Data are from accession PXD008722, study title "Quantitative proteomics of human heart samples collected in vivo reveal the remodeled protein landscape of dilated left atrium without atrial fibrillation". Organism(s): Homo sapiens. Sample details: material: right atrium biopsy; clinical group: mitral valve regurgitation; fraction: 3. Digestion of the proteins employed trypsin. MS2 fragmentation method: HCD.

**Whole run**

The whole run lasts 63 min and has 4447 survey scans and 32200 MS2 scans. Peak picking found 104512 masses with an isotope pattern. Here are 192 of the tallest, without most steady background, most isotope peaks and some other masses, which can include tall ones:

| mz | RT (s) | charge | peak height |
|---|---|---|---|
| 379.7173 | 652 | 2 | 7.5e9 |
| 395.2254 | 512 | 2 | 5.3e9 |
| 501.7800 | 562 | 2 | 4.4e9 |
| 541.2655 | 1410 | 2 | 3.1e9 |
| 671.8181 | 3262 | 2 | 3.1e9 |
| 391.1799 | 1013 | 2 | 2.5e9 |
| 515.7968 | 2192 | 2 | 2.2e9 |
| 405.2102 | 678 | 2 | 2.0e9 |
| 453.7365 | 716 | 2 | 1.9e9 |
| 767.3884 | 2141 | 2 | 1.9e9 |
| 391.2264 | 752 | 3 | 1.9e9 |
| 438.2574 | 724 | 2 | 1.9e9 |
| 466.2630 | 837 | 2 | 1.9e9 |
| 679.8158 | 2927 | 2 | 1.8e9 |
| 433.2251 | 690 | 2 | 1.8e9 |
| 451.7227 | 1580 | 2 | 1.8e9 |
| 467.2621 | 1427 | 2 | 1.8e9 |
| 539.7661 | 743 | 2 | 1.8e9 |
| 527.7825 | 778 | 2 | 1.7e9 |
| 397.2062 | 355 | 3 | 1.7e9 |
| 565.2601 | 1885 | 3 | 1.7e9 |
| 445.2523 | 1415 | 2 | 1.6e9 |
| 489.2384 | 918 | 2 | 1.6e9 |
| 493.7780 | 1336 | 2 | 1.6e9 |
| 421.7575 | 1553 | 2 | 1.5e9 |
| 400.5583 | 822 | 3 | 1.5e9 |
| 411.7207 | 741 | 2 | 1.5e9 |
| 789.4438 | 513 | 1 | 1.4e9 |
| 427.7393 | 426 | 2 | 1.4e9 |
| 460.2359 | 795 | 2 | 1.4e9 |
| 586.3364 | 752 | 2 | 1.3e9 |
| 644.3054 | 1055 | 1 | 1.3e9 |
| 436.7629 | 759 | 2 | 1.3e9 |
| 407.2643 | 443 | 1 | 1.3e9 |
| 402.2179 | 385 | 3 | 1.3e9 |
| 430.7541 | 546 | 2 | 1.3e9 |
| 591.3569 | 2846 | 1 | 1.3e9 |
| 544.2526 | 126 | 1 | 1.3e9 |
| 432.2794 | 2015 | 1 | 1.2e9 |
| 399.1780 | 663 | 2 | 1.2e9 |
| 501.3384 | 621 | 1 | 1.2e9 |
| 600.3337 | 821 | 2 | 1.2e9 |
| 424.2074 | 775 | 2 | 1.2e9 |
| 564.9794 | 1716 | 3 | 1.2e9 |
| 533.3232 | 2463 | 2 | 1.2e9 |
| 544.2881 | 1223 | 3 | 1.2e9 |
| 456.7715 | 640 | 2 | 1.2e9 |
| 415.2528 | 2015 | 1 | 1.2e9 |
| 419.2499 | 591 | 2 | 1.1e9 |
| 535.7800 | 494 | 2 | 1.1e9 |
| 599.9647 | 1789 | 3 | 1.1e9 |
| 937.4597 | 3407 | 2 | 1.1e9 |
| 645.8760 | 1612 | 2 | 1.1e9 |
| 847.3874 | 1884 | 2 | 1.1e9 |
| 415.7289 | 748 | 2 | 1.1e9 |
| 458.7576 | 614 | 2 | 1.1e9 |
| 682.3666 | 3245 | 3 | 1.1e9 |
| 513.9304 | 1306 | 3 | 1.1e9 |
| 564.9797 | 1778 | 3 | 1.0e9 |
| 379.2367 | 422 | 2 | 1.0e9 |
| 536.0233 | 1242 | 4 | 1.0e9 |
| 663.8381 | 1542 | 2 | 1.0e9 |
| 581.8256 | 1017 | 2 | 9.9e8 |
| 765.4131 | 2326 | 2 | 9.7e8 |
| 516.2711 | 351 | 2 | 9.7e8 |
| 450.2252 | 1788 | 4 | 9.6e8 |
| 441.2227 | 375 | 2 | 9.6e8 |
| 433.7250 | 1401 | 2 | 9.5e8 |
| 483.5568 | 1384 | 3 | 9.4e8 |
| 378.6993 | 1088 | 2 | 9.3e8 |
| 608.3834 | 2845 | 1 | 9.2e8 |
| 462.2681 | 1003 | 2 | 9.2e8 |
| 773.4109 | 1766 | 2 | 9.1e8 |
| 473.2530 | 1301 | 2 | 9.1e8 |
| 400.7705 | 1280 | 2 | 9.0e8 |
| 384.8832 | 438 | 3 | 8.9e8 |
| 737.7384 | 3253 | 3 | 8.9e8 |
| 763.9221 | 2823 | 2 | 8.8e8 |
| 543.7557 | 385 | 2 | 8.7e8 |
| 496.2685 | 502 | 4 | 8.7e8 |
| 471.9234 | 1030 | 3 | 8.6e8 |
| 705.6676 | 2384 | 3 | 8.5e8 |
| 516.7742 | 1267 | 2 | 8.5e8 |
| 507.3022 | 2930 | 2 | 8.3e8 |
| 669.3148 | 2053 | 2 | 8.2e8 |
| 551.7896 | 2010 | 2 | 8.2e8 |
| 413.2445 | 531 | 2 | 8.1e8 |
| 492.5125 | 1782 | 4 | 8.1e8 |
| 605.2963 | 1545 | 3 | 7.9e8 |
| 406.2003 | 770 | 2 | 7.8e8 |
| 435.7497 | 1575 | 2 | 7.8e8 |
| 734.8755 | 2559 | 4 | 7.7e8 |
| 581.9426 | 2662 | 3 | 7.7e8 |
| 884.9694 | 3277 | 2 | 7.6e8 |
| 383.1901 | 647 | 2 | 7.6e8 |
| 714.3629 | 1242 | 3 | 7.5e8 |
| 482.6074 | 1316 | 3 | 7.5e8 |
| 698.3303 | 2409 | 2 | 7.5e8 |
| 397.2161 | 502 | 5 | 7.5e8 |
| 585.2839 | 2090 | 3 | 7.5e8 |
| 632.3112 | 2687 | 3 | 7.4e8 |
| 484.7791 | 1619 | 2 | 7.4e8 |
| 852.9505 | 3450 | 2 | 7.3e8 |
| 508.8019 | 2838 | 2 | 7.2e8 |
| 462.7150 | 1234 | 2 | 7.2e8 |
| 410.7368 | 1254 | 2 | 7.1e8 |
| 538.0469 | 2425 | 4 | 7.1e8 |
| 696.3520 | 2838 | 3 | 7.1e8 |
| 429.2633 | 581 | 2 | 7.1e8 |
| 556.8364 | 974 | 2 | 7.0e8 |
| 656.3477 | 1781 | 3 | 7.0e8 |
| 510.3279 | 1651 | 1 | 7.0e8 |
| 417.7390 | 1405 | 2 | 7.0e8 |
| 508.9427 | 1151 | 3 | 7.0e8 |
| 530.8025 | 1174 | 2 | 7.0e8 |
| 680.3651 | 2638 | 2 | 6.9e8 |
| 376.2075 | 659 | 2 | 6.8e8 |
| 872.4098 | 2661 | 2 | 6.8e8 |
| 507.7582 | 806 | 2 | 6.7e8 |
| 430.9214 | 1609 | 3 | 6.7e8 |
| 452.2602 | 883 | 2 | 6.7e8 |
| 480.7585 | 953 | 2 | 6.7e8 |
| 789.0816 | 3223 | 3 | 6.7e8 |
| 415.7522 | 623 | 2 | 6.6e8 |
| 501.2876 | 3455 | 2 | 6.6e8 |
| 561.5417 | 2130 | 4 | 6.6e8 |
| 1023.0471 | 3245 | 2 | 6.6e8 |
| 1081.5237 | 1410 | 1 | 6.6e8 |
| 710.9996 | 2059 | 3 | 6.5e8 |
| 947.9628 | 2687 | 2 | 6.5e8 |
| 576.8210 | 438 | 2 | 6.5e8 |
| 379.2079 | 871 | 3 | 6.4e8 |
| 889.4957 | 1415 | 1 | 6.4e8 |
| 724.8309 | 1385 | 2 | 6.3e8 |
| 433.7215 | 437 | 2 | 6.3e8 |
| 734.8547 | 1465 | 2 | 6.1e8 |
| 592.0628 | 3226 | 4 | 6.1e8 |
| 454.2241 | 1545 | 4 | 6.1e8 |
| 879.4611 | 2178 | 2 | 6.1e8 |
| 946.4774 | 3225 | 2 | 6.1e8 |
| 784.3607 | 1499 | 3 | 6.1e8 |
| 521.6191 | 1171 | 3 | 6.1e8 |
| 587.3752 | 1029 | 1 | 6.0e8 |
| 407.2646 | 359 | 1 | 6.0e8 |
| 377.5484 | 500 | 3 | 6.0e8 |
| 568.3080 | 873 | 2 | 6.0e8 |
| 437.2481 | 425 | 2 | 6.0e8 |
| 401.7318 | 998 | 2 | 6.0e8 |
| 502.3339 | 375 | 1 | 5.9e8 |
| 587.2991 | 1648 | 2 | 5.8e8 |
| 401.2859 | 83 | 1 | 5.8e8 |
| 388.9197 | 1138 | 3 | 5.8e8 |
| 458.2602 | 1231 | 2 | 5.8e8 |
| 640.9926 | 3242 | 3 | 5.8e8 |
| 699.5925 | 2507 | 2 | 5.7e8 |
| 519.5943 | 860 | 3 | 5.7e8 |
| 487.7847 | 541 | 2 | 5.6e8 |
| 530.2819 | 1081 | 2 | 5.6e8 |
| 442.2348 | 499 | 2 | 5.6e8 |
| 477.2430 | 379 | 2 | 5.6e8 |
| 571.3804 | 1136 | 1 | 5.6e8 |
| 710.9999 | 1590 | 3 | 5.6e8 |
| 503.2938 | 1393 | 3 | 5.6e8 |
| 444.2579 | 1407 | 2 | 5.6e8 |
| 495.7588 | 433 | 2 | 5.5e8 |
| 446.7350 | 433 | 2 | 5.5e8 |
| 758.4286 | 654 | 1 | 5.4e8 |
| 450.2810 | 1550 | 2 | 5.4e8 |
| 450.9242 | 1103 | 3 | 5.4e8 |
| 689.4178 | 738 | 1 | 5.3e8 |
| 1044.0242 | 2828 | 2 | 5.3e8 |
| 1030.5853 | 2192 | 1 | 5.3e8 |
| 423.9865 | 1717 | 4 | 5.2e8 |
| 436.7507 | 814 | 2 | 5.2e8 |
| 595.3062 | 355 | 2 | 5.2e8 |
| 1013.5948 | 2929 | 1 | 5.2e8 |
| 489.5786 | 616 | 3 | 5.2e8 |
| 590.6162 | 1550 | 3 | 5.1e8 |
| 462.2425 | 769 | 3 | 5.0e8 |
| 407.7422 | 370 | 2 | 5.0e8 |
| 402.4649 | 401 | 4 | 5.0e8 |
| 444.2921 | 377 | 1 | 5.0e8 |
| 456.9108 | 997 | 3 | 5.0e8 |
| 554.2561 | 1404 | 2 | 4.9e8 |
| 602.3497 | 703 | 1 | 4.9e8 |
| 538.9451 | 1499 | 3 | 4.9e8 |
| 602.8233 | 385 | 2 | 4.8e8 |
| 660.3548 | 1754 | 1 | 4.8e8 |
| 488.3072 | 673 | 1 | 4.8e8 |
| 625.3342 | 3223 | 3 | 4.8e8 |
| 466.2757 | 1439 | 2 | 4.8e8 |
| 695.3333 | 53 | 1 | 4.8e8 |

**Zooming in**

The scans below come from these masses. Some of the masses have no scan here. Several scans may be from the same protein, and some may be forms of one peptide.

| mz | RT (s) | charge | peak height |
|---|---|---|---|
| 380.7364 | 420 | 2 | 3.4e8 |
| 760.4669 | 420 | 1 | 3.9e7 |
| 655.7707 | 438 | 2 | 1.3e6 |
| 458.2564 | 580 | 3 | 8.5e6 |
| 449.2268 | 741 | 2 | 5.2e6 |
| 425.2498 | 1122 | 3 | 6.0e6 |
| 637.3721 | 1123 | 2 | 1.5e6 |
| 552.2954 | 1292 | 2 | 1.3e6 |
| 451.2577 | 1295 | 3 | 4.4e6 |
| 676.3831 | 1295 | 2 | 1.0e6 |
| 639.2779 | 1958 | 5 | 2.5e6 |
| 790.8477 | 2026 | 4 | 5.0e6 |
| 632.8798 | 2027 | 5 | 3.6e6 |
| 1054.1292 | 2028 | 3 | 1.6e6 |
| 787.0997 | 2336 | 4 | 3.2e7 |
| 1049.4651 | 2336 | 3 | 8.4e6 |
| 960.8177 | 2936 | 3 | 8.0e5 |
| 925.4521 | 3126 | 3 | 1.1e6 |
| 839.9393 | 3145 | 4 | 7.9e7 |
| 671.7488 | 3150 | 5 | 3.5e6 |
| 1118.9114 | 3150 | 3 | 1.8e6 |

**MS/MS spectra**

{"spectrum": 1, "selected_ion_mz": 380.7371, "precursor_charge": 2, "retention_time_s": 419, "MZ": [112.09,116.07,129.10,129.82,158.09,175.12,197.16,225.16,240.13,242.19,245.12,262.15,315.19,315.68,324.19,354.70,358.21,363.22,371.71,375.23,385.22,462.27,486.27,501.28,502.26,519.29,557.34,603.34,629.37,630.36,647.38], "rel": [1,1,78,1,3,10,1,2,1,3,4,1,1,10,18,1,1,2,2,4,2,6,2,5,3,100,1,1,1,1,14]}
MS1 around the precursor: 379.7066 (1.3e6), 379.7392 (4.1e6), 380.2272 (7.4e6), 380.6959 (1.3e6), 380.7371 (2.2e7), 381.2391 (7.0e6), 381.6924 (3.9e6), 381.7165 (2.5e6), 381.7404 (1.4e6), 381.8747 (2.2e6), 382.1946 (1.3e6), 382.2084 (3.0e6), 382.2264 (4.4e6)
Annotation: 175.12 is y1; 262.15 is y2; 375.23 is y3; 462.27 is y4; 519.29 is y5; 647.38 is y6; 324.19 is y6 2+; 242.19 is b2; 158.09 is y1-NH3; 245.12 is y2-NH3; 358.21 is y3-NH3; 501.28 is y5-H2O; 502.26 is y5-NH3; 629.37 is y6-H2O; 630.36 is y6-NH3; 315.19 is y6-H2O 2+; 315.68 is y6-NH3 2+; 225.16 is b2-NH3; 112.09 is imm(R-NH3)
Possible peptides:
1. LKGSLSR | 99%
From: NADH dehydrogenase [ubiquinone] flavoprotein 1, mitochondrial (NDUFV1, P49821)

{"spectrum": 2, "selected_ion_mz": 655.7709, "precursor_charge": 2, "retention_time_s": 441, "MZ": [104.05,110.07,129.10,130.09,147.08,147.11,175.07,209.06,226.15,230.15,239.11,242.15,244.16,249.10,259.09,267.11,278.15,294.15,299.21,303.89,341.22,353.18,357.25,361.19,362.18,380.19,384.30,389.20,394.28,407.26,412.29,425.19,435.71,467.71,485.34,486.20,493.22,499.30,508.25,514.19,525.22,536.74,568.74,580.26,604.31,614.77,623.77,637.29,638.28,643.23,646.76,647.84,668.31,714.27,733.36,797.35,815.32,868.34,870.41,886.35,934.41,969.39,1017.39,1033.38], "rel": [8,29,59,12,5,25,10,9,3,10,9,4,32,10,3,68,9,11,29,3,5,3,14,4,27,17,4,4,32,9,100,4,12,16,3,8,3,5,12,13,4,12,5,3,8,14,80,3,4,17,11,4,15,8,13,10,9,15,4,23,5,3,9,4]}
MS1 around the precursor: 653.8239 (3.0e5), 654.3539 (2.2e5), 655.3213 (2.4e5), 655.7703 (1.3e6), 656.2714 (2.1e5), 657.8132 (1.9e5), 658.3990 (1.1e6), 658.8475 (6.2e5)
Annotation: 147.11 is y1; 294.15 is y2; 425.19 is y3; 668.31 is y6; 797.35 is y7; 934.41 is y8; 467.71 is y8 2+; 525.22 is y9 2+; 568.74 is y10 2+; 175.07 is b2; 514.19 is b5; 643.23 is b6; 714.27 is b7; 815.32 is b8; 886.35 is b9; 1017.39 is b10; 129.10 is y1-H2O; 130.09 is y1-NH3; 230.15 is y2-CH4SO; 361.19 is y3-CH4SO; 604.31 is y6-CH4SO; 733.36 is y7-CH4SO; 870.41 is y8-CH4SO; 435.71 is y8-CH4SO 2+; 493.22 is y9-CH4SO 2+; 536.74 is y10-CH4SO 2+; 868.34 is b9-H2O; 147.08 is a2; 486.20 is a5; 623.77 is prec-CH4SO 2+; 646.76 is prec-H2O 2+; 104.05 is imm(M); 110.07 is imm(H)
Possible peptides:
1. SSSDHEATAMM[+15.9949]K | 80%
2. SSSDHEATAM[+15.9949]MK | 15%
These differ only in where the modification sits.
From: Outer mitochondrial transmembrane helix translocase (ATAD1, Q8NBU5)

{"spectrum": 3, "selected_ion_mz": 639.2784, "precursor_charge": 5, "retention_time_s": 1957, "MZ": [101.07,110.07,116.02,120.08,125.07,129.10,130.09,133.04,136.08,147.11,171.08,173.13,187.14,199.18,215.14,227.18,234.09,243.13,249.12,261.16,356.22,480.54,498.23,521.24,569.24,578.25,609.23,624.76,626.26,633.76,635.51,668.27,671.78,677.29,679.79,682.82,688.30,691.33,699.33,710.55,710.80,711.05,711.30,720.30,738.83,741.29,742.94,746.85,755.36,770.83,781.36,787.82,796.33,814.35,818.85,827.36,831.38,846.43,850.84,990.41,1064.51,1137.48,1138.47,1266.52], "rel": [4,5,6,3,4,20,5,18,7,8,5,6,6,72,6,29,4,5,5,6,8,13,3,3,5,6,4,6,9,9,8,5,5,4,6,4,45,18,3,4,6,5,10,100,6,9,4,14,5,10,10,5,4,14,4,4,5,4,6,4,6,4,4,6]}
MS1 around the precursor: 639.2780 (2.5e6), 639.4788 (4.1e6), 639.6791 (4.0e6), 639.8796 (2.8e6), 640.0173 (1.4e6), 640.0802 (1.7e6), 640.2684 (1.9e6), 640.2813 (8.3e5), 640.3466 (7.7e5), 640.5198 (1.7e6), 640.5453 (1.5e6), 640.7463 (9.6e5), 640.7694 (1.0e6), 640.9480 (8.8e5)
Annotation: 147.11 is y1; 261.16 is y2; 626.26 is y4; 741.29 is y5; 671.78 is y10 2+; 720.30 is y11 2+; 480.54 is y11 3+; 770.83 is y12 2+; 850.84 is y13 2+; 227.18 is b2; 356.22 is b3; 682.82 is b11 2+; 746.85 is b12 2+; 498.23 is b12 3+; 129.10 is y1-H2O; 130.09 is y1-NH3; 609.23 is y4-NH3; 677.29 is y5-CH4SO; 688.30 is y11-CH4SO 2+; 711.30 is y11-H2O 2+; 738.83 is y12-CH4SO 2+; 818.85 is y13-CH4SO 2+; 199.18 is a2; 215.14 is IE-CO internal; 243.13 is IE internal; 699.33 is PC[+57.0215]REGV internal; 101.07 is imm(Q); 110.07 is imm(H); 120.08 is imm(F); 133.04 is imm(C(cam)); 136.08 is imm(Y)
Possible peptides:
1. LIEFYKHESC[+57.0215]GQC[+57.0215]TPC[+57.0215]REGVDW[+31.9898]M[+15.9949]NK | 40%
2. another sequence or form | 60%
From: NADH dehydrogenase [ubiquinone] flavoprotein 1, mitochondrial (NDUFV1, P49821), if the peptide is right

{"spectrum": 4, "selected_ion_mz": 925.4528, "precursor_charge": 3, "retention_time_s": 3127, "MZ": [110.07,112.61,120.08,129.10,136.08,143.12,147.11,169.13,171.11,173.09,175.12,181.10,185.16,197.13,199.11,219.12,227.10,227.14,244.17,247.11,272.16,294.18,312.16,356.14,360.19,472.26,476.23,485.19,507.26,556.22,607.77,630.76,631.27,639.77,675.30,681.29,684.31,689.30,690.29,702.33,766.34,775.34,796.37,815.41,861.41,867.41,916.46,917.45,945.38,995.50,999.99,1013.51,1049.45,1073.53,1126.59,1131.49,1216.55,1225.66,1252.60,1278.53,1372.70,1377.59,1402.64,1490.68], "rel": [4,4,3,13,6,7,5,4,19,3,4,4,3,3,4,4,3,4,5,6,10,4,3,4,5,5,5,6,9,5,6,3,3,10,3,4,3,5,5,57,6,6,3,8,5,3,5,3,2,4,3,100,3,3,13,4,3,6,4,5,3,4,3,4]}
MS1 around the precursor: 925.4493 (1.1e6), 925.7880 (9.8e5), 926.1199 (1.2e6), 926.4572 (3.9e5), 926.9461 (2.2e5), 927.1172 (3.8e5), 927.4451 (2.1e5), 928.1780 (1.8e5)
Annotation: 147.11 is y1; 476.23 is y4; 702.33 is y6; 815.41 is y7; 916.46 is y8; 1013.51 is y9; 507.26 is y9 2+; 1126.59 is y10; 1225.66 is y11; 1372.70 is y12; 171.11 is b2; 272.16 is b3; 1216.55 is b11; 1402.64 is b13; 775.34 is b14 2+; 129.10 is y1-H2O; 684.31 is y6-H2O; 995.50 is y9-H2O; 766.34 is b14-H2O 2+; 143.12 is a2; 244.17 is a3; 169.13 is PV-CO internal; 173.09 is AT internal; 181.10 is TP-H2O internal; 197.13 is PV internal; 199.11 is TP internal; 219.12 is VM[+15.9949]-CO internal; 227.10 is PE internal; 247.11 is VM[+15.9949] internal; 312.16 is PVD internal; 356.14 is PEE internal; 360.19 is M[+15.9949]VL internal; 485.19 is PEEE internal; 556.22 is PEEEA internal
Possible peptides:
1. VATPVDW[+31.9898]KDGDSVM[+15.9949]VLPTIPEEEAK | 75%
2. another sequence or form | 25%
From: Peroxiredoxin-6 (PRDX6, P30041), if the peptide is right

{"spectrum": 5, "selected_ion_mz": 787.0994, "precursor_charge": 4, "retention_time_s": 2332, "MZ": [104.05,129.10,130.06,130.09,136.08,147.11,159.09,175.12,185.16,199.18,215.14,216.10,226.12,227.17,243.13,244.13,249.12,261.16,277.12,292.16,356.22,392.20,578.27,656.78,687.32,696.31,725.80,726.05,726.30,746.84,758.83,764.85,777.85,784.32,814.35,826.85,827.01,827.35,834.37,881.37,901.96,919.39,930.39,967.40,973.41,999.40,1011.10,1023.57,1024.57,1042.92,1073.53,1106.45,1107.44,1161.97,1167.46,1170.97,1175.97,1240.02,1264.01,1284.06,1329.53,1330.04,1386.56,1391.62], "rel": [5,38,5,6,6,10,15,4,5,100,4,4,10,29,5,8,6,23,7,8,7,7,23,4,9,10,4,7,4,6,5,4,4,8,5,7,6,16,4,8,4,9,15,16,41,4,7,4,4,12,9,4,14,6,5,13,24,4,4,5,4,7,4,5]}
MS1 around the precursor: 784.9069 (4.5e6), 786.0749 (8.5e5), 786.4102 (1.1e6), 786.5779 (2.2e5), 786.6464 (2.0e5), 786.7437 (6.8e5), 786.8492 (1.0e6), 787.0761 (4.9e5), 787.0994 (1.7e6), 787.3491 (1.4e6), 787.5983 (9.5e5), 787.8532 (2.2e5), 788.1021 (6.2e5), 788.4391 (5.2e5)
Annotation: 147.11 is y1; 261.16 is y2; 392.20 is y3; 578.27 is y4; 1391.62 is y11; 696.31 is y11 2+; 919.39 is y15 2+; 999.40 is y16 2+; 1042.92 is y17 2+; 1107.44 is y18 2+; 1175.97 is y19 2+; 784.32 is y19 3+; 1240.02 is y20 2+; 827.01 is y20 3+; 881.37 is y21 3+; 930.39 is y22 3+; 973.41 is y23 3+; 1011.10 is y24 3+; 227.17 is b2; 356.22 is b3; 1284.06 is b21 2+; 129.10 is y1-H2O; 130.09 is y1-NH3; 244.13 is y2-NH3; 1167.46 is y19-NH3 2+; 1386.56 is y22-NH3 2+; 199.18 is a2; 215.14 is IE-CO internal; 243.13 is IE internal; 249.12 is EF-CO internal; 277.12 is EF internal; 292.16 is YK internal; 104.05 is imm(M); 136.08 is imm(Y); 159.09 is imm(W); 827.35 is y20 3+ M+1
Possible peptides:
1. LIEFYKHESC[+57.0215]GQC[+57.0215]TPC[+57.0215]REGVDWMNK at M+1 | 99%
From: NADH dehydrogenase [ubiquinone] flavoprotein 1, mitochondrial (NDUFV1, P49821)

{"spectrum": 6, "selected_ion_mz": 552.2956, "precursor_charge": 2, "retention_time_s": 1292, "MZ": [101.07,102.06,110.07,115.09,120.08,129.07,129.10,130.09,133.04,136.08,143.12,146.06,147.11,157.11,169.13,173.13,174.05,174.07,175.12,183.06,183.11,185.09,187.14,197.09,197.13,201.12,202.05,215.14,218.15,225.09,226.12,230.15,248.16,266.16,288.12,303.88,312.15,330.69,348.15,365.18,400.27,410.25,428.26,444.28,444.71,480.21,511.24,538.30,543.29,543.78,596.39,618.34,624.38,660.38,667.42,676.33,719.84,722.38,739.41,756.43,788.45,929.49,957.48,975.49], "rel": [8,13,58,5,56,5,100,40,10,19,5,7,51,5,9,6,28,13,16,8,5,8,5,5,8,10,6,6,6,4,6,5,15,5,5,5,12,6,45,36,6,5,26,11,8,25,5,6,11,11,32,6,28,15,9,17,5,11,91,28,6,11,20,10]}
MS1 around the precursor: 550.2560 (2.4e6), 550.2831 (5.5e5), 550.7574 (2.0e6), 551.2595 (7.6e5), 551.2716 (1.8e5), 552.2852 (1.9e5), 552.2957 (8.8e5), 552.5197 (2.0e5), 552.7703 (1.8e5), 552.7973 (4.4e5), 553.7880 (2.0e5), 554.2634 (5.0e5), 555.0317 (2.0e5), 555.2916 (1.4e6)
Annotation: 147.11 is y1; 365.18 is y2; 480.21 is y3; 676.33 is y5; 428.26 is b4; 624.38 is b6; 739.41 is b7; 957.48 is b8; 129.10 is y1-H2O; 130.09 is y1-NH3; 348.15 is y2-NH3; 410.25 is b4-H2O; 722.38 is b7-NH3; 400.27 is a4; 596.39 is a6; 929.49 is a8; 543.29 is prec-H2O 2+; 543.78 is prec-NH3 2+; 169.13 is PV-CO internal; 197.13 is PV internal; 312.15 is PVD internal
Possible peptides:
1. RVATPVDW[+31.9898]K | 90%
From: Peroxiredoxin-6 (PRDX6, P30041)

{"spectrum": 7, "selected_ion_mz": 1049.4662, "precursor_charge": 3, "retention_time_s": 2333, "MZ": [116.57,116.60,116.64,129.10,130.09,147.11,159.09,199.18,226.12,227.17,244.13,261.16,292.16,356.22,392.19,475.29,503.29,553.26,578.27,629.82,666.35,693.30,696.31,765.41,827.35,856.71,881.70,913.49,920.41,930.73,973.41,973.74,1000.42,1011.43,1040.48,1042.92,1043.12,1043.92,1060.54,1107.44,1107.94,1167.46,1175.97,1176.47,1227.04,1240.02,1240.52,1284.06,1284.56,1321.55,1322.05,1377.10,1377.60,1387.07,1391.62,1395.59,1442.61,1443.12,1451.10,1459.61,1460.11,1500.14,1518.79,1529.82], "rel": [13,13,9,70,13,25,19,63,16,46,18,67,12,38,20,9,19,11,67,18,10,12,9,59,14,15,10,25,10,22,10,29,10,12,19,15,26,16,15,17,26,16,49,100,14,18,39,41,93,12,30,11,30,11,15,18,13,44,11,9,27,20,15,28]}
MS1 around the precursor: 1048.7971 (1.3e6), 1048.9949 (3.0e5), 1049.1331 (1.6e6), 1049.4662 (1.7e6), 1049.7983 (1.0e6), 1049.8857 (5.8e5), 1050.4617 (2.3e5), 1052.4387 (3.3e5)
Annotation: 147.11 is y1; 261.16 is y2; 392.19 is y3; 578.27 is y4; 693.30 is y5; 1391.62 is y11; 696.31 is y11 2+; 1042.92 is y17 2+; 1107.44 is y18 2+; 1175.97 is y19 2+; 1240.02 is y20 2+; 1321.55 is y21 2+; 1459.61 is y23 2+; 973.41 is y23 3+; 227.17 is b2; 356.22 is b3; 503.29 is b4; 666.35 is b5; 1060.54 is b8; 1284.06 is b21 2+; 1377.10 is b22 2+; 1442.61 is b23 2+; 129.10 is y1-H2O; 130.09 is y1-NH3; 244.13 is y2-NH3; 1167.46 is y19-NH3 2+; 1451.10 is y23-NH3 2+; 913.49 is b7-H2O; 199.18 is a2; 475.29 is a4; 1043.12 is prec-NH3 3+; 292.16 is YK internal; 553.26 is IEFY internal; 159.09 is imm(W); 973.74 is y23 3+ M+1; 1107.94 is y18 2+ M+1; 1176.47 is y19 2+ M+1; 1240.52 is y20 2+ M+1; 1284.56 is b21 2+ M+1; 1322.05 is y21 2+ M+1; 1377.60 is b22 2+ M+1; 1443.12 is b23 2+ M+1; 1460.11 is y23 2+ M+1
Possible peptides:
1. LIEFYKHESC[+57.0215]GQC[+57.0215]TPC[+57.0215]REGVDWMNK at M+2 | 99%
From: NADH dehydrogenase [ubiquinone] flavoprotein 1, mitochondrial (NDUFV1, P49821)

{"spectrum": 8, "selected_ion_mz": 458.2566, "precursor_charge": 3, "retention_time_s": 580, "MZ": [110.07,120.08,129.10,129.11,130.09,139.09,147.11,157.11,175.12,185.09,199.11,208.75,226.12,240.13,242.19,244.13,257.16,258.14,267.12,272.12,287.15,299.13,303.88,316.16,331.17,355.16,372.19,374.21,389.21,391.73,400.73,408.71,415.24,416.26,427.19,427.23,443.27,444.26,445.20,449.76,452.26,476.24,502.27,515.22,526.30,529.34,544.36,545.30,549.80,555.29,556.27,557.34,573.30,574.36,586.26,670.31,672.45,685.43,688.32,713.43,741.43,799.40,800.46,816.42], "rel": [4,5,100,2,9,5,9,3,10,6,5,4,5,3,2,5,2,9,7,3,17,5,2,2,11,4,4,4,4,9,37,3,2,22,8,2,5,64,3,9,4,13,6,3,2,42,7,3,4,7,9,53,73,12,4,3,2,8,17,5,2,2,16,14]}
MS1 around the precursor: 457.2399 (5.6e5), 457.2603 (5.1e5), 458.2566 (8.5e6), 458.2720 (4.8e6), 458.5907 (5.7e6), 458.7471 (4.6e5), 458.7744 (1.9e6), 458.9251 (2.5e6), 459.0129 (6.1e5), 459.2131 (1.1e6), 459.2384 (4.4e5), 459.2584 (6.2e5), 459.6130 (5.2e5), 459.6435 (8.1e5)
Annotation: 147.11 is y1; 389.21 is y3; 476.24 is y4; 573.30 is y5; 287.15 is y5 2+; 688.32 is y6; 816.42 is y7; 408.71 is y7 2+; 331.17 is b3; 444.26 is b4; 557.34 is b5; 685.43 is b6; 800.46 is b7; 400.73 is b7 2+; 549.80 is b10 2+; 129.10 is y1-H2O; 130.09 is y1-NH3; 257.16 is y2-H2O; 258.14 is y2-NH3; 372.19 is y3-NH3; 555.29 is y5-H2O; 556.27 is y5-NH3; 670.31 is y6-H2O; 799.40 is y7-NH3; 427.23 is b4-NH3; 391.73 is b7-H2O 2+; 416.26 is a4; 529.34 is a5; 185.09 is PS internal; 242.19 is IK internal; 244.13 is KD internal; 299.13 is PSN internal; 427.19 is PSNQ internal
Possible peptides:
1. RSSIIKDPSNQK | 99%
From: Inactive phospholipase C-like protein 1 (PLCL1, Q15111)

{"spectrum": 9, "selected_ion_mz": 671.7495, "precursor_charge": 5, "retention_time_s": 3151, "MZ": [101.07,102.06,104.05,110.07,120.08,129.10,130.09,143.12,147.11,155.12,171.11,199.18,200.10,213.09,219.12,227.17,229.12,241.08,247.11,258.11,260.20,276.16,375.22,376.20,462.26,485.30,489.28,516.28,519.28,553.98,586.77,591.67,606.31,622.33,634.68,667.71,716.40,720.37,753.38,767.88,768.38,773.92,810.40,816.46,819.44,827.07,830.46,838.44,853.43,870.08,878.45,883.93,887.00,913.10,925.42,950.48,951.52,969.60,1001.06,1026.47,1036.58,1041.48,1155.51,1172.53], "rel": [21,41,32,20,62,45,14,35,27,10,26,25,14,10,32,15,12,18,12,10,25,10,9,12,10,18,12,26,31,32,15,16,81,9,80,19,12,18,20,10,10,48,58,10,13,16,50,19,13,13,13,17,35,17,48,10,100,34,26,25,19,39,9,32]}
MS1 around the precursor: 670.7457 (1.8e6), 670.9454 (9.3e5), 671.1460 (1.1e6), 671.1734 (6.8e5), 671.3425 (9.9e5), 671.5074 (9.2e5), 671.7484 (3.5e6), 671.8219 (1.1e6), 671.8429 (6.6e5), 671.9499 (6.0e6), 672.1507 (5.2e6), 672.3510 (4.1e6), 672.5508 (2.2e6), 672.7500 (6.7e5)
Annotation: 147.11 is y1; 260.20 is y2; 375.22 is y3; 462.26 is y4; 519.28 is y5; 606.31 is y6; 753.38 is y7; 810.40 is y8; 925.42 is y9; 1026.47 is y10; 1155.51 is y11; 227.17 is b2; 716.40 is b12 2+; 773.92 is b13 2+; 516.28 is b13 3+; 830.46 is b14 2+; 553.98 is b14 3+; 887.00 is b15 2+; 591.67 is b15 3+; 951.52 is b16 2+; 634.68 is b16 3+; 1001.06 is b17 2+; 667.71 is b17 3+; 1036.58 is b18 2+; 129.10 is y1-H2O; 130.09 is y1-NH3; 199.18 is a2; 143.12 is VA-CO internal; 171.11 is VA internal; 200.10 is AQ internal; 229.12 is DL internal; 258.11 is QE internal; 101.07 is imm(Q); 102.06 is imm(E); 110.07 is imm(H); 120.08 is imm(F)
Possible peptides:
1. LILKNENVDRHVDLLEVAQETDGFSGSDLK | 99%
From: Outer mitochondrial transmembrane helix translocase (ATAD1, Q8NBU5)

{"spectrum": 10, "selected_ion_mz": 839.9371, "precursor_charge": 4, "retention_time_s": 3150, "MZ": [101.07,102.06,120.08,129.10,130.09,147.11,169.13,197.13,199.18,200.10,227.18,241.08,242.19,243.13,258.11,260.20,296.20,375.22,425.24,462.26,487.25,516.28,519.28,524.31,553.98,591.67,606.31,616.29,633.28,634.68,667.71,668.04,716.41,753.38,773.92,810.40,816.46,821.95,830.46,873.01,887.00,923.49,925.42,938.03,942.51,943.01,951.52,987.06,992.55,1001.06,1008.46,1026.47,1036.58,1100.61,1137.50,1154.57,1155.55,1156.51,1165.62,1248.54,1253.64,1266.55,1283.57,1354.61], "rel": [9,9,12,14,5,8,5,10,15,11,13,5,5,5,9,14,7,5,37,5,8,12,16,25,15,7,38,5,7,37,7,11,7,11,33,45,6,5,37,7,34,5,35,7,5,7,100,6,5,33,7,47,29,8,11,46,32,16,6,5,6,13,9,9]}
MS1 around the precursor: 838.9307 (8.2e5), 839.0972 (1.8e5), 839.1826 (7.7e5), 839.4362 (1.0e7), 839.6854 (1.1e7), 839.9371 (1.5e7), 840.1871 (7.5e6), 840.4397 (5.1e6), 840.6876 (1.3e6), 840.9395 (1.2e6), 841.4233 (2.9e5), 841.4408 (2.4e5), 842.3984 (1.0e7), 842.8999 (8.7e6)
Annotation: 147.11 is y1; 260.20 is y2; 375.22 is y3; 462.26 is y4; 519.28 is y5; 606.31 is y6; 753.38 is y7; 810.40 is y8; 925.42 is y9; 1026.47 is y10; 1283.57 is y12; 1354.61 is y13; 227.18 is b2; 716.41 is b12 2+; 773.92 is b13 2+; 516.28 is b13 3+; 830.46 is b14 2+; 553.98 is b14 3+; 887.00 is b15 2+; 591.67 is b15 3+; 951.52 is b16 2+; 634.68 is b16 3+; 1001.06 is b17 2+; 667.71 is b17 3+; 1036.58 is b18 2+; 1100.61 is b19 2+; 129.10 is y1-H2O; 130.09 is y1-NH3; 242.19 is y2-H2O; 1008.46 is y10-H2O; 1137.50 is y11-H2O; 1266.55 is y12-NH3; 633.28 is y12-H2O 2+; 821.95 is b14-NH3 2+; 942.51 is b16-H2O 2+; 943.01 is b16-NH3 2+; 992.55 is b17-NH3 2+; 199.18 is a2; 200.10 is AQ internal; 243.13 is LE internal; 258.11 is QE internal; 101.07 is imm(Q); 102.06 is imm(E); 120.08 is imm(F); 668.04 is b17 3+ M+1
Possible peptides:
1. LILKNENVDRHVDLLEVAQETDGFSGSDLK at M+2 | 99%
From: Outer mitochondrial transmembrane helix translocase (ATAD1, Q8NBU5)

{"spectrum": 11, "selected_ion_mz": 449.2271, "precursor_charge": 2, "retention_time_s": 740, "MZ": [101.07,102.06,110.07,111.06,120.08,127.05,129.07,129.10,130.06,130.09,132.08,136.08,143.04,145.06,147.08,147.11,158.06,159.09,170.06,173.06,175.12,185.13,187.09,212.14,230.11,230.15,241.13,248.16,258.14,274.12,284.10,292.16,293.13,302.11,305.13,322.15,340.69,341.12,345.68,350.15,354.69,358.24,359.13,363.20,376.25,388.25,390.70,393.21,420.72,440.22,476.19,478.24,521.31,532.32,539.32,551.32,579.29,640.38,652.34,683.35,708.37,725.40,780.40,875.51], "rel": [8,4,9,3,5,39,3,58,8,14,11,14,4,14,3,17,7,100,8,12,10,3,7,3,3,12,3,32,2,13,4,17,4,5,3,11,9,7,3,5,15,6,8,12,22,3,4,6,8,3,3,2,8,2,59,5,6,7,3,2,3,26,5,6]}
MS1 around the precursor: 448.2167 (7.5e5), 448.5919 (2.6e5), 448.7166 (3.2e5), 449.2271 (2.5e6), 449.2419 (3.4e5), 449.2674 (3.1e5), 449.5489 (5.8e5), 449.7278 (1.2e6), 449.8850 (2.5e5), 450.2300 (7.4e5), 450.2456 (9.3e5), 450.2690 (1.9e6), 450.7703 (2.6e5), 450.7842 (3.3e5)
Annotation: 147.11 is y1; 248.16 is y2; 376.25 is y3; 539.32 is y4; 725.40 is y5; 363.20 is y5 2+; 420.72 is y6 2+; 173.06 is b2; 359.13 is b3; 129.10 is y1-H2O; 130.09 is y1-NH3; 230.15 is y2-H2O; 358.24 is y3-H2O; 521.31 is y4-H2O; 708.37 is y5-NH3; 354.69 is y5-NH3 2+; 341.12 is b3-H2O; 145.06 is a2; 440.22 is prec-H2O 2+; 274.12 is DW-CO internal; 292.16 is YK internal; 302.11 is DW internal; 322.15 is WY-CO internal; 350.15 is WY internal; 393.21 is YKT internal; 478.24 is WYK internal; 579.29 is WYKT internal; 136.08 is imm(Y); 159.09 is imm(W)
Possible peptides:
1. GDWYKTK | 99%
From: NADH dehydrogenase [ubiquinone] flavoprotein 1, mitochondrial (NDUFV1, P49821)

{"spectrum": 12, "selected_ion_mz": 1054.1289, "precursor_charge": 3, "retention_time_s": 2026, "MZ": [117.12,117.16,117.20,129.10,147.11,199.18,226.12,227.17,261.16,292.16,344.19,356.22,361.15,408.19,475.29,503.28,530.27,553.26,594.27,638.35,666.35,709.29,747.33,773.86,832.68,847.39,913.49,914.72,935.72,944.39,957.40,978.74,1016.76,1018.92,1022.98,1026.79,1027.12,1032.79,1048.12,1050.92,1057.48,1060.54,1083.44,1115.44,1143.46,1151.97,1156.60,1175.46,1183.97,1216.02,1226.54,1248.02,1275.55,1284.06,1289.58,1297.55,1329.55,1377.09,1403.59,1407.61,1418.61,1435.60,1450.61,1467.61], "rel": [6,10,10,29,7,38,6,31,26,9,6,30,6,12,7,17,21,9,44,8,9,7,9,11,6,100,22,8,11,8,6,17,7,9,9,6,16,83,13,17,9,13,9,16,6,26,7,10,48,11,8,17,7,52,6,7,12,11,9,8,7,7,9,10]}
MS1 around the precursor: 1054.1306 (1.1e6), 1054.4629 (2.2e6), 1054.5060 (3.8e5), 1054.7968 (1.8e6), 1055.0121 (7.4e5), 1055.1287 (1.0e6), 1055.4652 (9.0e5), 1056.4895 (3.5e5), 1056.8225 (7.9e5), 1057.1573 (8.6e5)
Annotation: 147.11 is y1; 261.16 is y2; 408.19 is y3; 594.27 is y4; 709.29 is y5; 1407.61 is y11; 1050.92 is y17 2+; 1115.44 is y18 2+; 1183.97 is y19 2+; 1248.02 is y20 2+; 1329.55 is y21 2+; 935.72 is y22 3+; 1467.61 is y23 2+; 978.74 is y23 3+; 227.17 is b2; 356.22 is b3; 503.28 is b4; 666.35 is b5; 1060.54 is b8; 1226.54 is b20 2+; 1284.06 is b21 2+; 1377.09 is b22 2+; 1450.61 is b23 2+; 129.10 is y1-H2O; 344.19 is y3-CH4SO; 530.27 is y4-CH4SO; 1018.92 is y17-CH4SO 2+; 1083.44 is y18-CH4SO 2+; 1151.97 is y19-CH4SO 2+; 1175.46 is y19-NH3 2+; 1216.02 is y20-CH4SO 2+; 1297.55 is y21-CH4SO 2+; 1435.60 is y23-CH4SO 2+; 913.49 is b7-H2O; 1275.55 is b21-NH3 2+; 199.18 is a2; 475.29 is a4; 638.35 is a5; 1032.79 is prec-CH4SO 3+; 1048.12 is prec-H2O 3+; 292.16 is YK internal; 553.26 is IEFY internal
Possible peptides:
1. LIEFYKHESC[+57.0215]GQC[+57.0215]TPC[+57.0215]REGVDWM[+15.9949]NK | 99%
From: NADH dehydrogenase [ubiquinone] flavoprotein 1, mitochondrial (NDUFV1, P49821)

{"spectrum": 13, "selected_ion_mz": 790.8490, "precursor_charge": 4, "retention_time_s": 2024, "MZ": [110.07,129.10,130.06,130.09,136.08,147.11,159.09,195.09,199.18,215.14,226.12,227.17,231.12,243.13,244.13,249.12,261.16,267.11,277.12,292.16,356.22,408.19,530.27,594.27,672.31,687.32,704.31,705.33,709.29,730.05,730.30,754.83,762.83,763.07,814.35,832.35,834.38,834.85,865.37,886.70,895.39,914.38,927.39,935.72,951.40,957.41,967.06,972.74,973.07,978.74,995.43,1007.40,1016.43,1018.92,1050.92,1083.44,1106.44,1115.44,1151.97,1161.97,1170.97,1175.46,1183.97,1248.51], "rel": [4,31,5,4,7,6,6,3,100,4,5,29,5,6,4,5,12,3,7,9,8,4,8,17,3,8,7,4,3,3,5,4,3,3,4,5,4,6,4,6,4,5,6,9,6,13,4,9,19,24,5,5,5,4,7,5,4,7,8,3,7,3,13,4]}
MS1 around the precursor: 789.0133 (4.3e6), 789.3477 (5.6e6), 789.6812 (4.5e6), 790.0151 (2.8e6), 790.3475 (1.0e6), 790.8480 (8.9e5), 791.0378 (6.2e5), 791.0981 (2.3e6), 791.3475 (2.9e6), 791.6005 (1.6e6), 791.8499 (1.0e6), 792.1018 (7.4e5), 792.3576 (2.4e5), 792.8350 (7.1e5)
The same neutral mass as scan 12, at another charge and at about the same time. Recurring here: scan 12's y3, y4, y5, y17 2+, y18 2+, y19 2+, y22 3+ and y23 3+.
Annotation: 147.11 is y1; 261.16 is y2; 408.19 is y3; 594.27 is y4; 709.29 is y5; 704.31 is y11 2+; 754.83 is y12 2+; 834.85 is y13 2+; 927.39 is y15 2+; 1007.40 is y16 2+; 1050.92 is y17 2+; 1115.44 is y18 2+; 1183.97 is y19 2+; 832.35 is y20 3+; 886.70 is y21 3+; 935.72 is y22 3+; 978.74 is y23 3+; 1016.43 is y24 3+; 227.17 is b2; 356.22 is b3; 129.10 is y1-H2O; 130.09 is y1-NH3; 244.13 is y2-NH3; 530.27 is y4-CH4SO; 672.31 is y11-CH4SO 2+; 895.39 is y15-CH4SO 2+; 1018.92 is y17-CH4SO 2+; 1083.44 is y18-CH4SO 2+; 1106.44 is y18-H2O 2+; 1151.97 is y19-CH4SO 2+; 1175.46 is y19-NH3 2+; 199.18 is a2; 215.14 is IE-CO internal; 243.13 is IE internal; 249.12 is EF-CO internal; 267.11 is HE internal; 277.12 is EF internal; 292.16 is YK internal; 110.07 is imm(H); 136.08 is imm(Y); 159.09 is imm(W)
Possible peptides:
1. LIEFYKHESC[+57.0215]GQC[+57.0215]TPC[+57.0215]REGVDWM[+15.9949]NK | 99%
From: NADH dehydrogenase [ubiquinone] flavoprotein 1, mitochondrial (NDUFV1, P49821)

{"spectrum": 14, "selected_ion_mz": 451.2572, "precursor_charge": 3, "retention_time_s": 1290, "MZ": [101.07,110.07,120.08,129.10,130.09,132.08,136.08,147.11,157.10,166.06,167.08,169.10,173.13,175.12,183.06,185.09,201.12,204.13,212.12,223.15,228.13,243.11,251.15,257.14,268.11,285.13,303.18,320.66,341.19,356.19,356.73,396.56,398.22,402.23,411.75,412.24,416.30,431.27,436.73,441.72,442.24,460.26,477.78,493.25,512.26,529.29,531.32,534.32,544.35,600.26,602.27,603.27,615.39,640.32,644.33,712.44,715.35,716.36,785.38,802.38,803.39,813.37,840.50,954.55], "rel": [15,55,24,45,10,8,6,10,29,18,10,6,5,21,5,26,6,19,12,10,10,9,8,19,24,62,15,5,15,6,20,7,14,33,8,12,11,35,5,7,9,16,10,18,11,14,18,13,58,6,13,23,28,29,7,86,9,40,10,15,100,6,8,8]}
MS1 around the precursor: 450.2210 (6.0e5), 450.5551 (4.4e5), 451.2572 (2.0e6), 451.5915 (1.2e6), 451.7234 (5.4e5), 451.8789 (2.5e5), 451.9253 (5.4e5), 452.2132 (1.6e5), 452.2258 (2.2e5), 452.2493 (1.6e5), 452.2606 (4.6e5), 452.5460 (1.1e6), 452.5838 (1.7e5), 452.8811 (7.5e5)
Annotation: 175.12 is y1; 303.18 is y2; 431.27 is y3; 544.35 is y4; 615.39 is y5; 712.44 is y6; 356.73 is y6 2+; 840.50 is y7; 954.55 is y8; 477.78 is y8 2+; 534.32 is y9 2+; 402.23 is y10 3+; 285.13 is b2; 398.22 is b3; 512.26 is b4; 640.32 is b5; 320.66 is b5 2+; 412.24 is y7-NH3 2+; 257.14 is a2; 169.10 is PA internal; 223.15 is HI-CO internal; 228.13 is IN internal; 243.11 is NQ internal; 251.15 is HI internal; 356.19 is INQ internal; 493.25 is HINQ internal; 101.07 is imm(Q); 110.07 is imm(H); 120.08 is imm(F)
Possible peptides:
1. FHINQPALKQR | 99%
From: Outer mitochondrial transmembrane helix translocase (ATAD1, Q8NBU5)

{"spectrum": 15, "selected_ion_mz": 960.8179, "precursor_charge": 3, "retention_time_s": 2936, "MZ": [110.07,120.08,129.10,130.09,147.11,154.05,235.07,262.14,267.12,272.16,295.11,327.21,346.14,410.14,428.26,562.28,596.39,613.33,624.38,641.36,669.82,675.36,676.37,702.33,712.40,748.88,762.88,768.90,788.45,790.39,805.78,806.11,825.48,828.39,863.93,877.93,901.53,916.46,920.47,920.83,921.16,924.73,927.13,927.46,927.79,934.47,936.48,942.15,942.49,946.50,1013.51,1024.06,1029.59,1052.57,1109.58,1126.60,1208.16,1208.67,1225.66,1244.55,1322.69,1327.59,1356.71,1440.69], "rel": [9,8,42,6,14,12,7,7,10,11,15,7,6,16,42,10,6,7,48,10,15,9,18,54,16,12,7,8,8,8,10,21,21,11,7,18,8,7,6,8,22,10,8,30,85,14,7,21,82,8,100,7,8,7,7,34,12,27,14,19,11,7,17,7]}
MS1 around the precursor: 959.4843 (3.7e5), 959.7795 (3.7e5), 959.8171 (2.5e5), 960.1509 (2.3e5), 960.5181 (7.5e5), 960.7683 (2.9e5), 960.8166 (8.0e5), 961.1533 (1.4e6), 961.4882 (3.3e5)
Annotation: 147.11 is y1; 702.33 is y6; 916.46 is y8; 1013.51 is y9; 1126.60 is y10; 1225.66 is y11; 1356.71 is y12; 327.21 is b3; 428.26 is b4; 624.38 is b6; 669.82 is b12 2+; 762.88 is b14 2+; 828.39 is b15 2+; 877.93 is b16 2+; 934.47 is b17 2+; 129.10 is y1-H2O; 130.09 is y1-NH3; 120.08 is b2-NH3 2+; 596.39 is a6; 272.16 is VAT internal
Possible peptides:
1. RVATPVDW[+15.9949]KDGD[-18.0106]SVMVLPTIPEEEAK | 40%
2. another sequence or form | 60%
From: Peroxiredoxin-6 (PRDX6, P30041), if the peptide is right

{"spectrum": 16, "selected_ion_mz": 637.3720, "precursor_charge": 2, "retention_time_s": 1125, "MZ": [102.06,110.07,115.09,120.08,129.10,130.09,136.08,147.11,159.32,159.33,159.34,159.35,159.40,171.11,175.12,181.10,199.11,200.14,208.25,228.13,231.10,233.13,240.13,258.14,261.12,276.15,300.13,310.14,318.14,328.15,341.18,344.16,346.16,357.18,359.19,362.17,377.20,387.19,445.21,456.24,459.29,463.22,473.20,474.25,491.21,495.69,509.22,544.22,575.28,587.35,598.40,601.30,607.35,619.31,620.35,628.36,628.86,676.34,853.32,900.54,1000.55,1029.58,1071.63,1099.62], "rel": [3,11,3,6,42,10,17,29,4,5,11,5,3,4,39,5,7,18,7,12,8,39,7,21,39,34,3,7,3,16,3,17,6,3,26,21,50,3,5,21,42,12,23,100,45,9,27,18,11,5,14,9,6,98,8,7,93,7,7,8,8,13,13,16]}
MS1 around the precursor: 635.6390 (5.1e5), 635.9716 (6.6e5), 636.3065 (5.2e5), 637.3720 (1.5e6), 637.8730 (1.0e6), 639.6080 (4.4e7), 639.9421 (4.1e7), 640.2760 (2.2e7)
Annotation: 175.12 is y1; 598.40 is y5; 459.29 is y7 2+; 228.13 is b2; 357.18 is b3; 676.34 is b5; 1000.55 is b8; 1099.62 is b9; 900.54 is y7-NH3; 1029.58 is y8-NH3; 200.14 is a2; 1071.63 is a9; 628.36 is prec-H2O 2+; 628.86 is prec-NH3 2+; 102.06 is imm(E); 136.08 is imm(Y)
Possible peptides:
1. NLEYRPVKVR | 95%
From: Surfeit locus protein 1 (SURF1, Q15526)

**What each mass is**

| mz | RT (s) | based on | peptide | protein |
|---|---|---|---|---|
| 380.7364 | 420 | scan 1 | LKGSLSR | NDUFV1 |
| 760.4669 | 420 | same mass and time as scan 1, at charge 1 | LKGSLSR | NDUFV1 |
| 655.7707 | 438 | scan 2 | SSSDHEATAMM[+15.9949]K (site uncertain) | ATAD1 |
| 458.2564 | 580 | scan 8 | RSSIIKDPSNQK | PLCL1 |
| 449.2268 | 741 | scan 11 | GDWYKTK | NDUFV1 |
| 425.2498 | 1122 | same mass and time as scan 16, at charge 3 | NLEYRPVKVR | SURF1 |
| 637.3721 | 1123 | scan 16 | NLEYRPVKVR | SURF1 |
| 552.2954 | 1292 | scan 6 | RVATPVDW[+31.9898]K | PRDX6 |
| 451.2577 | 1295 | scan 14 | FHINQPALKQR | ATAD1 |
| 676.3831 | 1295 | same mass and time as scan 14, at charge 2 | FHINQPALKQR | ATAD1 |
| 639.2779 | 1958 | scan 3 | LIEFYKHESC[+57.0215]GQC[+57.0215]TPC[+57.0215]REGVDW[+31.9898]M[+15.9949]NK (only a guess) | NDUFV1, if the peptide is right |
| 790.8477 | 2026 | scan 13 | LIEFYKHESC[+57.0215]GQC[+57.0215]TPC[+57.0215]REGVDWM[+15.9949]NK | NDUFV1 |
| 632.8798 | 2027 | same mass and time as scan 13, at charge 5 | LIEFYKHESC[+57.0215]GQC[+57.0215]TPC[+57.0215]REGVDWM[+15.9949]NK | NDUFV1 |
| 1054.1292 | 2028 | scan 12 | LIEFYKHESC[+57.0215]GQC[+57.0215]TPC[+57.0215]REGVDWM[+15.9949]NK | NDUFV1 |
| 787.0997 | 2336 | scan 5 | LIEFYKHESC[+57.0215]GQC[+57.0215]TPC[+57.0215]REGVDWMNK at M+1 | NDUFV1 |
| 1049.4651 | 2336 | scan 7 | LIEFYKHESC[+57.0215]GQC[+57.0215]TPC[+57.0215]REGVDWMNK at M+2 | NDUFV1 |
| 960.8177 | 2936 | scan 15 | RVATPVDW[+15.9949]KDGD[-18.0106]SVMVLPTIPEEEAK (only a guess) | PRDX6, if the peptide is right |
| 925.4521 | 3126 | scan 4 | VATPVDW[+31.9898]KDGDSVM[+15.9949]VLPTIPEEEAK (uncertain) | PRDX6, if the peptide is right |
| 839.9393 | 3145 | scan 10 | LILKNENVDRHVDLLEVAQETDGFSGSDLK at M+2 | ATAD1 |
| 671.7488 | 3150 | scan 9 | LILKNENVDRHVDLLEVAQETDGFSGSDLK | ATAD1 |
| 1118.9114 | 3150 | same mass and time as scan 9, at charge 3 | LILKNENVDRHVDLLEVAQETDGFSGSDLK | ATAD1 |

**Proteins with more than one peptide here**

- Scans 1, 5, 7, 11, 12 and 13: 3 peptides of NADH dehydrogenase [ubiquinone] flavoprotein 1, mitochondrial (NDUFV1, P49821). These scans cover residues 53-66 and 370-394 of its 464 residues. Scan 3 may belong here too.
- Scans 2, 9, 10 and 14: 3 peptides of Outer mitochondrial transmembrane helix translocase (ATAD1, Q8NBU5). These scans cover residues 202-213, 255-265 and 271-300 of its 361 residues.